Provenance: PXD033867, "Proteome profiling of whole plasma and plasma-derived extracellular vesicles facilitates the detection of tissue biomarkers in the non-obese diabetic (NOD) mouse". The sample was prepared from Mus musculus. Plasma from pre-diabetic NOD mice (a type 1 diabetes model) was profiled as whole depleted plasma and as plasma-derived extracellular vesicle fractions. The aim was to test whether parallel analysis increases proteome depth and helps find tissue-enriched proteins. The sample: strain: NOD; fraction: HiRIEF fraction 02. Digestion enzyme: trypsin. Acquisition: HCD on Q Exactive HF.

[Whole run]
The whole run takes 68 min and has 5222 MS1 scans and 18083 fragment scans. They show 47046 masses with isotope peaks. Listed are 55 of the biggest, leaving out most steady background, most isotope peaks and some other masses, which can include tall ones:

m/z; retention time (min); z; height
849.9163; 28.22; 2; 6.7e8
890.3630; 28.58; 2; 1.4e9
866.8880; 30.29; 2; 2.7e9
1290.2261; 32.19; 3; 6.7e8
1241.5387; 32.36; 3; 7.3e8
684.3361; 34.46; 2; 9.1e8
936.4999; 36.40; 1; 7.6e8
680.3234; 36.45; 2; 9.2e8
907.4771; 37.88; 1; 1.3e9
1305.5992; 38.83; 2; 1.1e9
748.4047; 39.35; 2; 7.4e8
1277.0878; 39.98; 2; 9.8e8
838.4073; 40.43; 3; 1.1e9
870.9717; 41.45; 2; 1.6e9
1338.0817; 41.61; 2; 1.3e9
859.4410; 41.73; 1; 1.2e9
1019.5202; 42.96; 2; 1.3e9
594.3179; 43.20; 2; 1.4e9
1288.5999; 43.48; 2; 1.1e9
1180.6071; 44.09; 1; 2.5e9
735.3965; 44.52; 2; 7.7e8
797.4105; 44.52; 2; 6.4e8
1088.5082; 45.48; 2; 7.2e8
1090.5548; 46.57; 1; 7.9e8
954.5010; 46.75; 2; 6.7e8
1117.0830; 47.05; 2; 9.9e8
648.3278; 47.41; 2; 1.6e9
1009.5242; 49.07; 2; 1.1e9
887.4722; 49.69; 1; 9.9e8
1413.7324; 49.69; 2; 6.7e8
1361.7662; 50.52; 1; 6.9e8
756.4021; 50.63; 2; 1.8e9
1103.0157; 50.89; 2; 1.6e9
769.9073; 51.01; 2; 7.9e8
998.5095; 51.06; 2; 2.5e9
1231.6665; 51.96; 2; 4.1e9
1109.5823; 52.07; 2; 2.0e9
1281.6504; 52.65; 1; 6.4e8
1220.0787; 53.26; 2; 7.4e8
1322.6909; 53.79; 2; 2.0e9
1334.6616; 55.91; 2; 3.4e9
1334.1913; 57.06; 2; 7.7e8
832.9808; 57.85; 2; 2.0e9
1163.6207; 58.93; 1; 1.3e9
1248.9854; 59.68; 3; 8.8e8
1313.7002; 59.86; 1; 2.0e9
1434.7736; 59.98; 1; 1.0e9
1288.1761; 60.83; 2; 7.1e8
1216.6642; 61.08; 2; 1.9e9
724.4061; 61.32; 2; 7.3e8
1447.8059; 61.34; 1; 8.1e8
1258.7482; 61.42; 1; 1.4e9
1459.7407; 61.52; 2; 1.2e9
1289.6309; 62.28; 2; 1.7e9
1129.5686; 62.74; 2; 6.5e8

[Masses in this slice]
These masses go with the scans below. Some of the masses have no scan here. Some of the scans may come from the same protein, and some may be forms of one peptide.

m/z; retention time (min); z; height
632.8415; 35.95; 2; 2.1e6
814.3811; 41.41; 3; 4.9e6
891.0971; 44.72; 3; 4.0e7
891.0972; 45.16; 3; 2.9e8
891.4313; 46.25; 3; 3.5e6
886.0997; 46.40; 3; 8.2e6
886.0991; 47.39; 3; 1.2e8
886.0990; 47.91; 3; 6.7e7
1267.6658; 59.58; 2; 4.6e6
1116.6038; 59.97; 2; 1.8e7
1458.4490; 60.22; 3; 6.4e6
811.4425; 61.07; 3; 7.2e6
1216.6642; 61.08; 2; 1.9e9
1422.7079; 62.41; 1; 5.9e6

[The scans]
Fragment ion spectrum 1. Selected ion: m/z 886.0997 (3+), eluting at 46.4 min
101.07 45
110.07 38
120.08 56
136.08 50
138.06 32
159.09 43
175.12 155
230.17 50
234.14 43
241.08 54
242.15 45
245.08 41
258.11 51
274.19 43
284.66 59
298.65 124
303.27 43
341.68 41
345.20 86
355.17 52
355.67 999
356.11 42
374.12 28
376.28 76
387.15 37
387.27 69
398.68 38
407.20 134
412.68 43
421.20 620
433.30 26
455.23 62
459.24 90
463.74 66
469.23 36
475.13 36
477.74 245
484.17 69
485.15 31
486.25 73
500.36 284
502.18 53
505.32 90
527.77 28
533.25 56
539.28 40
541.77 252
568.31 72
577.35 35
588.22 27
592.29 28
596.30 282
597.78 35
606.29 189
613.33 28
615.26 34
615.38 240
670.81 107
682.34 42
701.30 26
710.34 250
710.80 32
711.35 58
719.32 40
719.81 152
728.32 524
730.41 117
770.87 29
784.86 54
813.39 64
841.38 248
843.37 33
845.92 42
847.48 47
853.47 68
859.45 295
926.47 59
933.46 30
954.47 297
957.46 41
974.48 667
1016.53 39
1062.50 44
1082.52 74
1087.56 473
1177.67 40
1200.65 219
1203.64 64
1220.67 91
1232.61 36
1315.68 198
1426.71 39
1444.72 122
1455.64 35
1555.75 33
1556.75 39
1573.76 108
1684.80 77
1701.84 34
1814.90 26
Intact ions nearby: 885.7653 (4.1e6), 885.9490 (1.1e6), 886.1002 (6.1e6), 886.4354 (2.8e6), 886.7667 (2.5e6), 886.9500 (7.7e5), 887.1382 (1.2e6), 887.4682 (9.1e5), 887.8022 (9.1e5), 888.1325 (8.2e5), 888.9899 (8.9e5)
What each peak is: y1 (175.12), y2 (274.19), y3 (387.27), y4 (500.36), y5 (615.38), y6 (730.41), y7 (859.45), y8 (974.48), y9 (1087.56), y10 (1200.65), y11 (1315.68), y12 (1444.72), y13 (1573.76), y15 (1814.90), b1 (345.20), b2 (459.24), b3 (596.30), b3²⁺ (298.65), b4 (710.34), b4²⁺ (355.67), b5 (841.38), b5²⁺ (421.20), b6 (954.47), b6²⁺ (477.74), b7 (1082.52), b7²⁺ (541.77), b8²⁺ (606.29), b9²⁺ (670.81), b10 (1455.64), b10²⁺ (728.32), b11²⁺ (784.86), y8-NH3 (957.46), y12-H2O (1426.71), y13-H2O (1555.75), y14-NH3 (1684.80), b5-NH3²⁺ (412.68), b6-NH3²⁺ (469.23), b7-NH3²⁺ (533.25), b8-NH3²⁺ (597.78), b10-H2O²⁺ (719.32), b10-NH3²⁺ (719.81), a3 (568.31), a4 (682.34), a5 (813.39), a6 (926.47), internal LQ (242.15), internal ED (245.08), internal QE (258.11), internal EED-H2O (356.11), internal EED (374.12), internal QEE (387.15), internal DEDD (475.13), internal QEED (502.18), Imm-Q (101.07), Imm-H (110.07), cleaved tag (230.17), y13-H2O iso1 (1556.75)
Peptide call: (tmt)-N(deam)NHNMLQEEDLIDEDDILVR with an M+1 precursor - probable, 90%
Protein: Complement C4-B (C4b, P01029)

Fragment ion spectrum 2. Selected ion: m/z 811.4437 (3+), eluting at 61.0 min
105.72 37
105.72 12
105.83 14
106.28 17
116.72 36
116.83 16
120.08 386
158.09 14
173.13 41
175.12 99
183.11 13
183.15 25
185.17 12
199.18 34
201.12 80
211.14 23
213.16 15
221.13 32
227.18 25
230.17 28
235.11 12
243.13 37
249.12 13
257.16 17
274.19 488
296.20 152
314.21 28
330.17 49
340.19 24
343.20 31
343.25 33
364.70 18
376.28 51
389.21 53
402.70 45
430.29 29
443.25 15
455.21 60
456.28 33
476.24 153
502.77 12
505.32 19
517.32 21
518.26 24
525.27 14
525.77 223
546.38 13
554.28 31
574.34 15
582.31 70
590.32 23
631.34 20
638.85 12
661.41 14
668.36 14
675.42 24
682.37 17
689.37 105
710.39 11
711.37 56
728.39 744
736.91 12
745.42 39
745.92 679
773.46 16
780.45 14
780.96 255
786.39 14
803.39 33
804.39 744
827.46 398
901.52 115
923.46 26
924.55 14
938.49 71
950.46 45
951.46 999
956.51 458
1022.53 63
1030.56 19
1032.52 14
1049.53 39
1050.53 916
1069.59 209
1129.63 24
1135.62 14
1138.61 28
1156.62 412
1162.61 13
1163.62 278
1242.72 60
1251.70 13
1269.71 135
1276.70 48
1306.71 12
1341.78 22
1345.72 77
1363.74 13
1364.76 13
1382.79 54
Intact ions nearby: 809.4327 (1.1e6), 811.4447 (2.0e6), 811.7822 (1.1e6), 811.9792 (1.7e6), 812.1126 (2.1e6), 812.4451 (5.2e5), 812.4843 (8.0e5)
What each peak is: y1 (175.12), y2 (274.19), y3 (389.21), y4 (518.26), y5 (631.34), y6 (728.39), y6²⁺ (364.70), y7 (827.46), y8 (956.51), y9 (1069.59), y10 (1156.62), y11 (1269.71), y12 (1382.79), b1 (343.25), b2 (430.29), b3 (517.32), b4 (574.34), b5 (689.37), b6 (804.39), b7 (951.46), b8 (1050.53), b9 (1163.62), b10 (1276.70), b11 (1363.74), y1-NH3 (158.09), y2-NH3 (257.16), y6-H2O (710.39), y6-NH3 (711.37), y8-H2O (938.49), y10-H2O (1138.61), y11-H2O (1251.70), b6-H2O (786.39), b8-H2O (1032.52), b11-H2O (1345.72), a8 (1022.53), a9 (1135.62), internal LS-CO (173.13), internal LS-H2O (183.11), internal PL-CO (183.15), internal VL-CO (185.17), internal LL-CO (199.18), internal LS (201.12), internal PL (211.14), internal VL (213.16), internal LL (227.18), internal LE (243.13), internal LLS-H2O (296.20), internal LLS (314.21), internal SLE (330.17), internal PLE (340.19), internal LSLE (443.25), internal PLED (455.21), internal PLEDV (554.28), Imm-F (120.08), cleaved tag (230.17)
Peptide call: (tmt)-LSSGDDFVLLSLEVPLEDVR - confident, 99%
Protein: Complement C4-B (C4b, P01029) (or a close relative)

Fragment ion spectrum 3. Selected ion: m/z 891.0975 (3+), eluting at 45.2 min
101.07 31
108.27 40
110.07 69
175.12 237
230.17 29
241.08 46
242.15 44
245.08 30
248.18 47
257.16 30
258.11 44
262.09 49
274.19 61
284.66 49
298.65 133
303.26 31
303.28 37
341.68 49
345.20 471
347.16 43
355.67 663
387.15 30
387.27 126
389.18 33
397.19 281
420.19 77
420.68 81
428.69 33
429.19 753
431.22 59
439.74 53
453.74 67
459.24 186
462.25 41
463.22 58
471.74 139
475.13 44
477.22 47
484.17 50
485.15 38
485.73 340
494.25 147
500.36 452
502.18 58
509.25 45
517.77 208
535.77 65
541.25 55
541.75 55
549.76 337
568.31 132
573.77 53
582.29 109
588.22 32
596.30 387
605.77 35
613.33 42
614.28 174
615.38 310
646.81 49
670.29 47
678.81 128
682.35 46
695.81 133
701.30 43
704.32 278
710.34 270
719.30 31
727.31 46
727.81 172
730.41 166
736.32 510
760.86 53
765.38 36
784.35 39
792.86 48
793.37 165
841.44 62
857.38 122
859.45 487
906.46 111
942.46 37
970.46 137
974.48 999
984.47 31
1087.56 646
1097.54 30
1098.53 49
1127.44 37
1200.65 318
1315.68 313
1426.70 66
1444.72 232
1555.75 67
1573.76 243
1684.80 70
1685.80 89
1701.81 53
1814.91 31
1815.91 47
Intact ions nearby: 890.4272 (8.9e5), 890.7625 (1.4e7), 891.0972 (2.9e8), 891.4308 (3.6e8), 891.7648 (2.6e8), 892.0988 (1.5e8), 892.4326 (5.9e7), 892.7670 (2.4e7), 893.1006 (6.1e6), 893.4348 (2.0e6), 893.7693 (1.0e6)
What each peak is: y1 (175.12), y2 (274.19), y3 (387.27), y4 (500.36), y5 (615.38), y6 (730.41), y7 (859.45), y8 (974.48), y9 (1087.56), y10 (1200.65), y11 (1315.68), y12 (1444.72), y13 (1573.76), y14 (1701.81), y15 (1814.91), b1 (345.20), b2 (459.24), b3 (596.30), b3²⁺ (298.65), b4 (710.34), b4²⁺ (355.67), b5 (857.38), b5²⁺ (429.19), b6 (970.46), b6²⁺ (485.73), b7 (1098.53), b7²⁺ (549.76), b8²⁺ (614.28), b9²⁺ (678.81), b10²⁺ (736.32), b11²⁺ (792.86), y2-NH3 (257.16), y7-H2O (841.44), y9-NH3²⁺ (535.77), y12-H2O (1426.70), y13-H2O (1555.75), y14-NH3 (1684.80), b4-NH3²⁺ (347.16), b5-H2O²⁺ (420.19), b5-NH3²⁺ (420.68), b6-CH4SO (906.46), b6-NH3²⁺ (477.22), b7-NH3²⁺ (541.25), b8-NH3²⁺ (605.77), b9-NH3²⁺ (670.29), b10-H2O²⁺ (727.31), b10-NH3²⁺ (727.81), b11-NH3²⁺ (784.35), a3 (568.31), a4 (682.35), a6 (942.46), internal LQ (242.15), internal ED (245.08), internal QE (258.11), internal NM(ox) (262.09), internal QEE (387.15), internal M(ox)LQ (389.18), internal DEDD (475.13), internal QEED (502.18), Imm-Q (101.07), Imm-H (110.07), cleaved tag (230.17), b7-NH3²⁺ iso1 (541.75), y14-NH3 iso1 (1685.80), y15 iso1 (1815.91)
Peptide call: (tmt)-N(deam)NHNM(ox)LQEEDLIDEDDILVR - confident, 98%
Protein: Complement C4-B (C4b, P01029)

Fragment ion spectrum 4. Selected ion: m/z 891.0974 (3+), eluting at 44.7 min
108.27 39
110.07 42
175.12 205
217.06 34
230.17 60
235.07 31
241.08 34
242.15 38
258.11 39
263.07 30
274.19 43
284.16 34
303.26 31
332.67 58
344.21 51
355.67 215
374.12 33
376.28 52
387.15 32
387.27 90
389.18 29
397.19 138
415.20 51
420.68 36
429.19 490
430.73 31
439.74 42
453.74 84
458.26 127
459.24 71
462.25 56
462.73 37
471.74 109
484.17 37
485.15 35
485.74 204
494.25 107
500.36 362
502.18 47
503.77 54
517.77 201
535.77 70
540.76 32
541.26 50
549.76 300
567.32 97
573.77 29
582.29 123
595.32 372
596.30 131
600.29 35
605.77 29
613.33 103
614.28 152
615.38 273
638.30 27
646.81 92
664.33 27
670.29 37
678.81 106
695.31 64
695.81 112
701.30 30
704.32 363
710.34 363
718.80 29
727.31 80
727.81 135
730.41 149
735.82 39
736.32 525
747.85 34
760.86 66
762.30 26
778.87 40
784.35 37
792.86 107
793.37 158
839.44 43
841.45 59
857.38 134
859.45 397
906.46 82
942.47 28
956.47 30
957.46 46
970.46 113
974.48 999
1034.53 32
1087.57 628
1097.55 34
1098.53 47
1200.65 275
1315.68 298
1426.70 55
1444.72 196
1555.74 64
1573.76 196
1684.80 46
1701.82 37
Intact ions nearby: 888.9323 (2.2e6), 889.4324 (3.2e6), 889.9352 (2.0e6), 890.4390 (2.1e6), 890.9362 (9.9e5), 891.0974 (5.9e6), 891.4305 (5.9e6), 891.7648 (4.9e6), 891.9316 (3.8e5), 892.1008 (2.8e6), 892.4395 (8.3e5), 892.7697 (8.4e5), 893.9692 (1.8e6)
Same precursor as scan 3. A modification may sit on another residue here, which would move the fragments between the two sites. Recurring here: that scan's y7, y8, y9, y10, y11, y12, y13 and y14.
What each peak is: y1 (175.12), y2 (274.19), y3 (387.27), y4 (500.36), y5 (615.38), y6 (730.41), y7 (859.45), y8 (974.48), y9 (1087.57), y10 (1200.65), y11 (1315.68), y12 (1444.72), y13 (1573.76), y14 (1701.82), b1 (344.21), b2 (458.26), b3 (595.32), b4 (710.34), b4²⁺ (355.67), b5 (857.38), b5²⁺ (429.19), b6 (970.46), b6²⁺ (485.74), b7 (1098.53), b7²⁺ (549.76), b8²⁺ (614.28), b9²⁺ (678.81), b10²⁺ (736.32), b11²⁺ (792.86), y7-H2O (841.45), y8-H2O (956.47), y8-NH3 (957.46), y9-NH3²⁺ (535.77), y12-H2O (1426.70), y13-H2O (1555.74), y13-NH3²⁺ (778.87), y14-NH3 (1684.80), b5-NH3²⁺ (420.68), b6-CH4SO (906.46), b7-CH4SO (1034.53), b7-H2O²⁺ (540.76), b7-NH3²⁺ (541.26), b8-NH3²⁺ (605.77), b9-NH3²⁺ (670.29), b10-H2O²⁺ (727.31), b10-NH3²⁺ (727.81), b11-NH3²⁺ (784.35), a3 (567.32), a6 (942.47), internal N(deam)M(ox)-CO (235.07), internal LQ (242.15), internal QE (258.11), internal N(deam)M(ox) (263.07), internal EED (374.12), internal QEE (387.15), internal M(ox)LQ (389.18), internal QEED (502.18), Imm-H (110.07), cleaved tag (230.17)
Peptide call: (tmt)-NNHN(deam)M(ox)LQEEDLIDEDDILVR - probable, 90%; or (tmt)-NN(deam)HNM(ox)LQEEDLIDEDDILVR - unlikely, 5%
Protein: Complement C4-B (C4b, P01029)

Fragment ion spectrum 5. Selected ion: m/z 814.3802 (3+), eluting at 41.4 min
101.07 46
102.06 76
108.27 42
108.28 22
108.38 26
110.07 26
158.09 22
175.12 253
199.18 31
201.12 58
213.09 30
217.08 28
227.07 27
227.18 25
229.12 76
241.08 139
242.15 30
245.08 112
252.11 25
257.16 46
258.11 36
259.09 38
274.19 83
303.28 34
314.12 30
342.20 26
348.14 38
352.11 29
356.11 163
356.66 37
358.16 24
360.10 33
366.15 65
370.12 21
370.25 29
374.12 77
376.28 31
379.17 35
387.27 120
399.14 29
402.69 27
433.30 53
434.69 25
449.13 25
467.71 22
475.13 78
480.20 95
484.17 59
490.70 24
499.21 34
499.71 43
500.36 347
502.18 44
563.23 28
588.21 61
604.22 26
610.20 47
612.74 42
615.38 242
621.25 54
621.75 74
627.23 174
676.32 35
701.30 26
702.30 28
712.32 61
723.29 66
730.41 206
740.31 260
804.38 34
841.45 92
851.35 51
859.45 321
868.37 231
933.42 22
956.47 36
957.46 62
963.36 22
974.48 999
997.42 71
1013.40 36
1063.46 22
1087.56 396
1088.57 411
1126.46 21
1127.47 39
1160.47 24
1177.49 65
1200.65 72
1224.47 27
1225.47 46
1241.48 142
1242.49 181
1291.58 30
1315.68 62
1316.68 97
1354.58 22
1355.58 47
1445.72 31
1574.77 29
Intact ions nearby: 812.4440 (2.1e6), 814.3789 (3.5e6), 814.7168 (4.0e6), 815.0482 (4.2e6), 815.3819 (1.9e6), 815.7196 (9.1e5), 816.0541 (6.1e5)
Against scan 4, the neutral mass is about 230.15 Da lighter. The peaks in common include scan 4's y4, y5, y6, y7, y8, y9, y10 and y11. Shifted by that mass, divided by the ion's charge: scan 4's b4 to 480.20, b5 to 627.23, b5²⁺ to 314.12, b6 to 740.31, b7 to 868.37.
What each peak is: y1 (175.12), y2 (274.19), y3 (387.27), y4 (500.36), y5 (615.38), y6 (730.41), y7 (859.45), y8 (974.48), y9 (1087.56), y10 (1200.65), y11 (1315.68), b3 (366.15), b4 (480.20), b5 (627.23), b5²⁺ (314.12), b6 (740.31), b7 (868.37), b7²⁺ (434.69), b8 (997.42), b8²⁺ (499.21), b9 (1126.46), b10 (1241.48), b10²⁺ (621.25), b11 (1354.58), y1-NH3 (158.09), y2-NH3 (257.16), y3-NH3 (370.25), y7-H2O (841.45), y8-H2O (956.47), b3-H2O (348.14), b5-CH4SO (563.23), b5-NH3 (610.20), b6-CH4SO (676.32), b6-NH3 (723.29), b7-CH4SO (804.38), b7-NH3 (851.35), b8-CH4SO (933.42), b8-NH3²⁺ (490.70), b10-CH4SO (1177.49), b10-NH3 (1224.47), b10-NH3²⁺ (612.74), a6 (712.32), internal LI-CO (199.18), internal DL-CO (201.12), internal ED-CO (217.08), internal ED-H2O (227.07), internal LI (227.18), internal DL (229.12), internal EE-H2O (241.08), internal LQ (242.15), internal ED (245.08), internal NH (252.11), internal QE (258.11), internal EE (259.09), internal DLI (342.20), internal EED-H2O (356.11), internal EDL (358.16), internal DED (360.10), internal EED (374.12), internal HNM(ox) (399.14), internal DEDD (475.13), internal QEED (502.18), Imm-Q (101.07), Imm-E (102.06), Imm-H (110.07), b8²⁺ iso1 (499.71), b10²⁺ iso1 (621.75), y9 iso1 (1088.57), b10 iso1 (1242.49), y11 iso1 (1316.68)
Peptide call: NNHNM(ox)LQEEDLIDEDDILVR - confident, 99%
Protein: Complement C4-B (C4b, P01029)

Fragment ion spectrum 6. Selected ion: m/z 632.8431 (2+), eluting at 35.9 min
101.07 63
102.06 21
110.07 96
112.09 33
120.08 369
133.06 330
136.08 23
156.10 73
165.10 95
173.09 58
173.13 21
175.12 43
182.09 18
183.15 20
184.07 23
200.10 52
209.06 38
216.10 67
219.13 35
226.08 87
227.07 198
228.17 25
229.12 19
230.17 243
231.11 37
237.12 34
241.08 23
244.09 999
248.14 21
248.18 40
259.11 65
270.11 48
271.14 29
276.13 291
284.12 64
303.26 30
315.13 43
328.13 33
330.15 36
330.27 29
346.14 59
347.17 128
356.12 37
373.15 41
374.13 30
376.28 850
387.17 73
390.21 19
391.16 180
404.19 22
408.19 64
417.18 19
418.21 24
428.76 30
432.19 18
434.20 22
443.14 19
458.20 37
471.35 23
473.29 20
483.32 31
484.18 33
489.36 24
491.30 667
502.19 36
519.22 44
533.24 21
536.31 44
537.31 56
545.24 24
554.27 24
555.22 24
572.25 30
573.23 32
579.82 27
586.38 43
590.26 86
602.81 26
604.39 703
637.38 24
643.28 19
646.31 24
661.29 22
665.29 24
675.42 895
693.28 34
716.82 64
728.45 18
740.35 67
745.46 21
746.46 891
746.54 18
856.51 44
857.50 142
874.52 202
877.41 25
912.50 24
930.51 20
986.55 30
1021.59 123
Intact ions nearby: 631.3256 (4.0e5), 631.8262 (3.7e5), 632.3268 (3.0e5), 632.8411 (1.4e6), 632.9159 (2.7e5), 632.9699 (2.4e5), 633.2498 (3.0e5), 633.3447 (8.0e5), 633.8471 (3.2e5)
What each peak is: y1 (376.28), y2 (491.30), y3 (604.39), y4 (675.42), y5 (746.46), y6 (874.52), y7 (1021.59), b2 (244.09), b3 (391.16), b4 (519.22), b5 (590.26), b6 (661.29), y2-H2O (473.29), y3-H2O (586.38), y5-H2O (728.45), y6-H2O (856.51), y6-NH3 (857.50), y6-H2O²⁺ (428.76), b2-H2O (226.08), b2-NH3 (227.07), b3-H2O (373.15), b3-NH3 (374.13), b4-NH3 (502.19), b5-H2O (572.25), b5-NH3 (573.23), b6-H2O (643.28), a2 (216.10), internal QA (200.10), internal LD (229.12), internal QF-CO (248.14), internal QAA (271.14), internal QF (276.13), internal FQA (347.17), internal QFQ (404.19), internal FQAA (418.21), Imm-Q (101.07), Imm-F (120.08), cleaved tag (230.17)
Peptide call: DQFQAALDK(tmt) - confident, 99%
Protein: Complement C4-B (C4b, P01029) (or a close relative)

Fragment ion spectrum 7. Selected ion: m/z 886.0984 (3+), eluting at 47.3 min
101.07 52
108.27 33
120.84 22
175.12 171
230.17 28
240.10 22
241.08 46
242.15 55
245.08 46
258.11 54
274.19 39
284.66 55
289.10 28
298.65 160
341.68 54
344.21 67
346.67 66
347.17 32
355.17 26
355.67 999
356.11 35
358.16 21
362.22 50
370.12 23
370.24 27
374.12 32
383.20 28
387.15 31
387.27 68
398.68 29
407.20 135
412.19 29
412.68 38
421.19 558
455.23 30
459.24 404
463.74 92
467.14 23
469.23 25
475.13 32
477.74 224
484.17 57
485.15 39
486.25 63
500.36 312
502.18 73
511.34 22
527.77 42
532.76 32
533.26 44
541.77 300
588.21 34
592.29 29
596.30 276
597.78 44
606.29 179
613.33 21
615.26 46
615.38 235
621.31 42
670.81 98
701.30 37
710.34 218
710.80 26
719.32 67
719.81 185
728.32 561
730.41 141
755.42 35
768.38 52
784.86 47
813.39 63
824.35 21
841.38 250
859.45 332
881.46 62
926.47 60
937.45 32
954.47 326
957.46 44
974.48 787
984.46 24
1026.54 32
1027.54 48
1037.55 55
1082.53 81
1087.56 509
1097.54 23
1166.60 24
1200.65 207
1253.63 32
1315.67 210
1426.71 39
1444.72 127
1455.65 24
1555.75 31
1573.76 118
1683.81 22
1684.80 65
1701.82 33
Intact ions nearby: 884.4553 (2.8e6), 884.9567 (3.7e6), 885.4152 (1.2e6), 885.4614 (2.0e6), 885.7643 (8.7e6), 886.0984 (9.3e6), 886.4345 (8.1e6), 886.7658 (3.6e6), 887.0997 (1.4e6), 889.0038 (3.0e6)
What each peak is: y1 (175.12), y2 (274.19), y3 (387.27), y4 (500.36), y5 (615.38), y6 (730.41), y7 (859.45), y8 (974.48), y9 (1087.56), y10 (1200.65), y11 (1315.67), y12 (1444.72), y13 (1573.76), y14 (1701.82), b1 (344.21), b2 (459.24), b3 (596.30), b3²⁺ (298.65), b4 (710.34), b4²⁺ (355.67), b5 (841.38), b5²⁺ (421.19), b6 (954.47), b6²⁺ (477.74), b7 (1082.53), b7²⁺ (541.77), b8²⁺ (606.29), b9²⁺ (670.81), b10 (1455.65), b10²⁺ (728.32), b11²⁺ (784.86), y3-NH3 (370.24), y8-NH3 (957.46), y12-H2O (1426.71), y13-H2O (1555.75), y14-H2O (1683.81), y14-NH3 (1684.80), b4-H2O²⁺ (346.67), b5-NH3 (824.35), b5-H2O²⁺ (412.19), b5-NH3²⁺ (412.68), b6-NH3 (937.45), b6-NH3²⁺ (469.23), b7-H2O²⁺ (532.76), b7-NH3²⁺ (533.26), b8-NH3²⁺ (597.78), b10-H2O²⁺ (719.32), b10-NH3²⁺ (719.81), a5 (813.39), a6 (926.47), internal QE-H2O (240.10), internal LQ (242.15), internal ED (245.08), internal QE (258.11), internal EED-H2O (356.11), internal EDL (358.16), internal EED (374.12), internal QEE (387.15), internal DEDD (475.13), internal QEED (502.18), Imm-Q (101.07), cleaved tag (230.17)
Peptide call: (tmt)-NN(deam)HNMLQEEDLIDEDDILVR with an M+1 precursor - probable, 90%
Protein: Complement C4-B (C4b, P01029)

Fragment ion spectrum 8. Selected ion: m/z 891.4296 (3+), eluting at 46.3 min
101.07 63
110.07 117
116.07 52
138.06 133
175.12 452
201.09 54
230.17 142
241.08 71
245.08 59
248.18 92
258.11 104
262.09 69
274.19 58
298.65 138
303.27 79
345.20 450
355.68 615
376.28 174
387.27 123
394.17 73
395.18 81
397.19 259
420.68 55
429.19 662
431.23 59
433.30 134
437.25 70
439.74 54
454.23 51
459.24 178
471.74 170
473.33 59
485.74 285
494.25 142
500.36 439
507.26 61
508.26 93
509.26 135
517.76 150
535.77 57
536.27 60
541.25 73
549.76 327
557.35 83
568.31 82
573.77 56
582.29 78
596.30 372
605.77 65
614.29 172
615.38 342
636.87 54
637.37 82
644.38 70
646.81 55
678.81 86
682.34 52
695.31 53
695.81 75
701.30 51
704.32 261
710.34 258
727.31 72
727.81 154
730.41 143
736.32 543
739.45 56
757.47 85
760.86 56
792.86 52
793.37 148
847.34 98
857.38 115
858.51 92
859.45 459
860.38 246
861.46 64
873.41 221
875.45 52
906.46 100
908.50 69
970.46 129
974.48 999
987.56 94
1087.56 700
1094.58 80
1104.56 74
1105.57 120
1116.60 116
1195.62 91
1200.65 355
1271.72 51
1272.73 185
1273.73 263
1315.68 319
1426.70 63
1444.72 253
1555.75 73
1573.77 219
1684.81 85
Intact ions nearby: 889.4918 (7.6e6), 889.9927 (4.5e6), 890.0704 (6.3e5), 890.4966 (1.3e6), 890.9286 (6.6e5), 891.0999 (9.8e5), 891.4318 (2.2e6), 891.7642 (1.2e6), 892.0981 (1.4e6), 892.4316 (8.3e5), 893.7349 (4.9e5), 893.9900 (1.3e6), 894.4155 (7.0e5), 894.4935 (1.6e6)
What each peak is: y1 (175.12), y2 (274.19), y3 (387.27), y4 (500.36), y5 (615.38), y6 (730.41), y7 (859.45), y8 (974.48), y9 (1087.56), y10 (1200.65), y11 (1315.68), y12 (1444.72), y13 (1573.77), b1 (345.20), b2 (459.24), b3 (596.30), b3²⁺ (298.65), b4 (710.34), b4²⁺ (355.68), b5 (857.38), b5²⁺ (429.19), b6 (970.46), b6²⁺ (485.74), b7²⁺ (549.76), b8²⁺ (614.29), b9²⁺ (678.81), b10²⁺ (736.32), b11²⁺ (792.86), y9-NH3²⁺ (535.77), y12-H2O (1426.70), y13-H2O (1555.75), b5-NH3²⁺ (420.68), b6-CH4SO (906.46), b7-NH3²⁺ (541.25), b8-NH3²⁺ (605.77), b10-H2O²⁺ (727.31), b10-NH3²⁺ (727.81), a3 (568.31), a4 (682.34), internal ED (245.08), internal QE (258.11), internal NM(ox) (262.09), Imm-Q (101.07), Imm-H (110.07), cleaved tag (230.17), y9-NH3²⁺ iso1 (536.27)
Peptide call: (tmt)-N(deam)NHNM(ox)LQEEDLIDEDDILVR with an M+1 precursor - probable, 90%
Protein: Complement C4-B (C4b, P01029)

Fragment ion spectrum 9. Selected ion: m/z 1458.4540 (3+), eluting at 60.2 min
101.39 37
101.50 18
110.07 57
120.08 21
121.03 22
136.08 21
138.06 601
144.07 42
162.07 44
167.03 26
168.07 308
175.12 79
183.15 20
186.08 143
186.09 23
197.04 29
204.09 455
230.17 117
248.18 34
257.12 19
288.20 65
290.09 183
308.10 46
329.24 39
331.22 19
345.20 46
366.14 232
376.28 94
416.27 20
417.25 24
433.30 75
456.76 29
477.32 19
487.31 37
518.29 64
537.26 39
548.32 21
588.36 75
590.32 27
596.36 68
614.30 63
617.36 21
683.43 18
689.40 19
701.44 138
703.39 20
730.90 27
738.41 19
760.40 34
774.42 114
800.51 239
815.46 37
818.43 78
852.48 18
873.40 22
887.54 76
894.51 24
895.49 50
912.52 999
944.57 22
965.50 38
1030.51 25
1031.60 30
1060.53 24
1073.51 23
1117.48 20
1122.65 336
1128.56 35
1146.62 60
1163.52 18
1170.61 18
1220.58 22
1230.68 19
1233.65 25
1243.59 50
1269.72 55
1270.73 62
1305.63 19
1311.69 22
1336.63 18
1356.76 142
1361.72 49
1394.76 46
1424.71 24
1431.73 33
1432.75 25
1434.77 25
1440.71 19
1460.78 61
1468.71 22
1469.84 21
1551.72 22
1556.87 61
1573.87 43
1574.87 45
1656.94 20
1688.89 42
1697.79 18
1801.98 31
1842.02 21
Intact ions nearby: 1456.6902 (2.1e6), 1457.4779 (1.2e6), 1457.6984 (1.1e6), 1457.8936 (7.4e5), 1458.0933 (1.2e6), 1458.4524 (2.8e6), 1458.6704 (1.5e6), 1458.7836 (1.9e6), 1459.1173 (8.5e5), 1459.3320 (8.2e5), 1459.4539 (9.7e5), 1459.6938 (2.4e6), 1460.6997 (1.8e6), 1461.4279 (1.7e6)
What each peak is: y1 (175.12), y2 (288.20), y3 (417.25), y4 (518.29), y5 (617.36), y7 (815.46), y8 (912.52), y8²⁺ (456.76), y10 (1122.65), y11 (1269.72), y12 (1356.76), y13 (1469.84), y14 (1556.87), b1 (329.24), b2 (416.27), b3 (487.31), b4 (588.36), b5 (701.44), b6 (800.51), b7 (887.54), b8 (944.57), b9 (1031.60), b10 (1146.62), b11 (1233.65), b12 (1361.72), b13 (1460.78), b14 (1573.87), b15 (1688.89), b16 (1801.98), y8-H2O (894.51), y8-NH3 (895.49), b5-H2O (683.43), internal GQ (186.09), internal QQ (257.12), Imm-F (120.08), cleaved tag (230.17), y11 iso1 (1270.73), b14 iso1 (1574.87)
Peptide call: (tmt)-VSATLVSGSDSQVLDIQQSTNGIGQVSISFPIPPTVTELR with an M+3 precursor - likely, 80%; or (tmt)-VSATLVSGSDSQVLDIQQSTN(deam)GIGQVSISFPIPPTVTELR with an M+2 precursor - unlikely, 15%
Protein: Complement C4-B (C4b, P01029)

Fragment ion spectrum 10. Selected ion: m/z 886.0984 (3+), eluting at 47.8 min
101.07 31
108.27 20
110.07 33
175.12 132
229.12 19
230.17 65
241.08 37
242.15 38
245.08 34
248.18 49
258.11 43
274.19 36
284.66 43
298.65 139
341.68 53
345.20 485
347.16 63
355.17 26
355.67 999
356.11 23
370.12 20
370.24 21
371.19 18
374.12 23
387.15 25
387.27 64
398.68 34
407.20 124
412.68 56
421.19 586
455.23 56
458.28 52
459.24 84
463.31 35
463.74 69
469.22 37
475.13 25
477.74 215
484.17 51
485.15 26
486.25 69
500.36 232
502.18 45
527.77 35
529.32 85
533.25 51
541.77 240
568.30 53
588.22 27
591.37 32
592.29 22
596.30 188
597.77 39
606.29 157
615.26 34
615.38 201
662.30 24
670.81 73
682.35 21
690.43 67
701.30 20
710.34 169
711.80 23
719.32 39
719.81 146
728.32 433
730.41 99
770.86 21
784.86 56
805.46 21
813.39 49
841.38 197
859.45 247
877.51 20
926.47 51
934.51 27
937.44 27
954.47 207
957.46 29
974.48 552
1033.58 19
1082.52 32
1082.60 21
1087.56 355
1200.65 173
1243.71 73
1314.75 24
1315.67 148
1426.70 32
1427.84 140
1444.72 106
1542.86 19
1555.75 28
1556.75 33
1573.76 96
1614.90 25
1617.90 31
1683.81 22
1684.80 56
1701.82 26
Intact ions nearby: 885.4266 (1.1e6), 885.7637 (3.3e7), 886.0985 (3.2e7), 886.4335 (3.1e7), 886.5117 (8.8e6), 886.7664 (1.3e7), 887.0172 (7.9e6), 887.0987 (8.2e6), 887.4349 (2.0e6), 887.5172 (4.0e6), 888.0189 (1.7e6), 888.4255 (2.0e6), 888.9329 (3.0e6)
What each peak is: y1 (175.12), y2 (274.19), y3 (387.27), y4 (500.36), y5 (615.38), y6 (730.41), y7 (859.45), y8 (974.48), y9 (1087.56), y10 (1200.65), y11 (1315.67), y12 (1444.72), y13 (1573.76), y14 (1701.82), b1 (345.20), b2 (459.24), b3 (596.30), b3²⁺ (298.65), b4 (710.34), b4²⁺ (355.67), b5 (841.38), b5²⁺ (421.19), b6 (954.47), b6²⁺ (477.74), b7 (1082.52), b7²⁺ (541.77), b8²⁺ (606.29), b9²⁺ (670.81), b10²⁺ (728.32), b11²⁺ (784.86), y3-NH3 (370.24), y8-NH3 (957.46), y12-H2O (1426.70), y13-H2O (1555.75), y14-H2O (1683.81), y14-NH3 (1684.80), b4-NH3²⁺ (347.16), b5-NH3²⁺ (412.68), b6-NH3 (937.44), b6-NH3²⁺ (469.22), b7-NH3²⁺ (533.25), b8-NH3²⁺ (597.77), b9-NH3²⁺ (662.30), b10-H2O²⁺ (719.32), b10-NH3²⁺ (719.81), a3 (568.30), a4 (682.35), a5 (813.39), a6 (926.47), internal DL (229.12), internal LQ (242.15), internal ED (245.08), internal QE (258.11), internal EED-H2O (356.11), internal LQE (371.19), internal EED (374.12), internal QEE (387.15), internal DEDD (475.13), internal QEED (502.18), Imm-Q (101.07), Imm-H (110.07), cleaved tag (230.17), y13-H2O iso1 (1556.75)
Peptide call: (tmt)-N(deam)NHNMLQEEDLIDEDDILVR with an M+1 precursor - probable, 90%
Protein: Complement C4-B (C4b, P01029)

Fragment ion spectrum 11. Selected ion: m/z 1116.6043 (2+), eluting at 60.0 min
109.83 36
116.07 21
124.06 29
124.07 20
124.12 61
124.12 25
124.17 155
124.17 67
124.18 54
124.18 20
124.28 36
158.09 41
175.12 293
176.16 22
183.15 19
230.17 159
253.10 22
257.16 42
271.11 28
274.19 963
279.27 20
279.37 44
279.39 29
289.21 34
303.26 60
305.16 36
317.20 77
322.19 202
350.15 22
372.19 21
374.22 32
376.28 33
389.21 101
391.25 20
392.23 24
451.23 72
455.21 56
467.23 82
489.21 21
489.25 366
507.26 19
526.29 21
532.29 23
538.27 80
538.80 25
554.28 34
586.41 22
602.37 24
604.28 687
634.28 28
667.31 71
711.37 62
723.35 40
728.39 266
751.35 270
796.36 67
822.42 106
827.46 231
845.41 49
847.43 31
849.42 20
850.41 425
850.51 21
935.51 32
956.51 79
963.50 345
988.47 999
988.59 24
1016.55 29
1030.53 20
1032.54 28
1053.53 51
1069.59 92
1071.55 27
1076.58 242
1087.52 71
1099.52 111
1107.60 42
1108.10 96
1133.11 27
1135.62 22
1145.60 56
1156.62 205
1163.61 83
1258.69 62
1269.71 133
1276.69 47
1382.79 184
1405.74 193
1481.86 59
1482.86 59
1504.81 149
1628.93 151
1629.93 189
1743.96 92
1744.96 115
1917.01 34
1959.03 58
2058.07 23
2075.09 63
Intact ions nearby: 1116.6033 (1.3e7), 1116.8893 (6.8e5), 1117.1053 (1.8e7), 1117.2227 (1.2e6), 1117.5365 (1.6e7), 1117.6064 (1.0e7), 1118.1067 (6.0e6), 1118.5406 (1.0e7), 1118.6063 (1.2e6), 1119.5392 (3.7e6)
Relative to scan 2, the neutral mass is about 200.12 Da lighter. The peaks in common include scan 2's y3, y6, y7, y8, y9, y10, y11 and y12. Moved by the same mass: scan 2's b3 to 317.20 (b1 here), b4 to 374.22 (b2 here), b5 to 489.25 (b3 here), b6 to 604.28 (b4 here), b7 to 751.35 (b5 here).
What each peak is: y1 (175.12), y2 (274.19), y3 (389.21), y6 (728.39), y7 (827.46), y8 (956.51), y9 (1069.59), y10 (1156.62), y11 (1269.71), y12 (1382.79), y13 (1481.86), y14 (1628.93), y15 (1743.96), b1 (317.20), b2 (374.22), b3 (489.25), b4 (604.28), b5 (751.35), b6 (850.41), b7 (963.50), b8 (1076.58), b9 (1163.61), b10 (1276.69), b11 (1405.74), b12 (1504.81), b16 (1959.03), b17 (2058.07), y1-NH3 (158.09), y2-NH3 (257.16), y3-NH3 (372.19), y6-NH3 (711.37), y9-H2O²⁺ (526.29), b9-H2O (1145.60), b10-H2O (1258.69), a1 (289.21), a5 (723.35), a6 (822.42), a7 (935.51), a9 (1135.62), parent-H2O²⁺ (1107.60), internal PLED (455.21), internal PLEDV (554.28), cleaved tag (230.17), parent-H2O²⁺ iso1 (1108.10), y13 iso1 (1482.86), y14 iso1 (1629.93), y15 iso1 (1744.96)
Peptide call: (tmt)-SGDDFVLLSLEVPLEDVR - confident, 99%
Protein: Complement C4-B (C4b, P01029) (or a close relative)

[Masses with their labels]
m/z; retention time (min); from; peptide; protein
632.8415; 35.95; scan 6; DQFQAALDK(tmt); C4b (or a close relative)
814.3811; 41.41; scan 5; NNHNM(ox)LQEEDLIDEDDILVR; C4b
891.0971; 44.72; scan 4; (tmt)-NNHN(deam)M(ox)LQEEDLIDEDDILVR (site uncertain); C4b
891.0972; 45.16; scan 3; (tmt)-N(deam)NHNM(ox)LQEEDLIDEDDILVR; C4b
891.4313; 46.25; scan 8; (tmt)-N(deam)NHNM(ox)LQEEDLIDEDDILVR with an M+1 precursor; C4b
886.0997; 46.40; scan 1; (tmt)-N(deam)NHNMLQEEDLIDEDDILVR with an M+1 precursor; C4b
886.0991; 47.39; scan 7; (tmt)-NN(deam)HNMLQEEDLIDEDDILVR with an M+1 precursor; C4b
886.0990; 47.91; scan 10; (tmt)-N(deam)NHNMLQEEDLIDEDDILVR with an M+1 precursor; C4b
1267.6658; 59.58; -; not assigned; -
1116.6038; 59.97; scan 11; (tmt)-SGDDFVLLSLEVPLEDVR; C4b (or a close relative)
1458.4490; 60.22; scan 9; (tmt)-VSATLVSGSDSQVLDIQQSTNGIGQVSISFPIPPTVTELR with an M+3 precursor (uncertain); C4b
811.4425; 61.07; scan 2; (tmt)-LSSGDDFVLLSLEVPLEDVR; C4b (or a close relative)
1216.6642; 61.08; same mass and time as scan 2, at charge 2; (tmt)-LSSGDDFVLLSLEVPLEDVR; C4b (or a close relative)
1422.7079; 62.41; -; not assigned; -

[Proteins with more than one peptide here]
- Scans 1, 2, 3, 4, 5, 6, 7, 8, 9, 10 and 11: 5 peptides of Complement C4-B (C4b, P01029). These scans cover residues 74-93, 315-323, 403-442 and 754-773 of its 1738 residues. 3 of the peptides could also come from a close relative.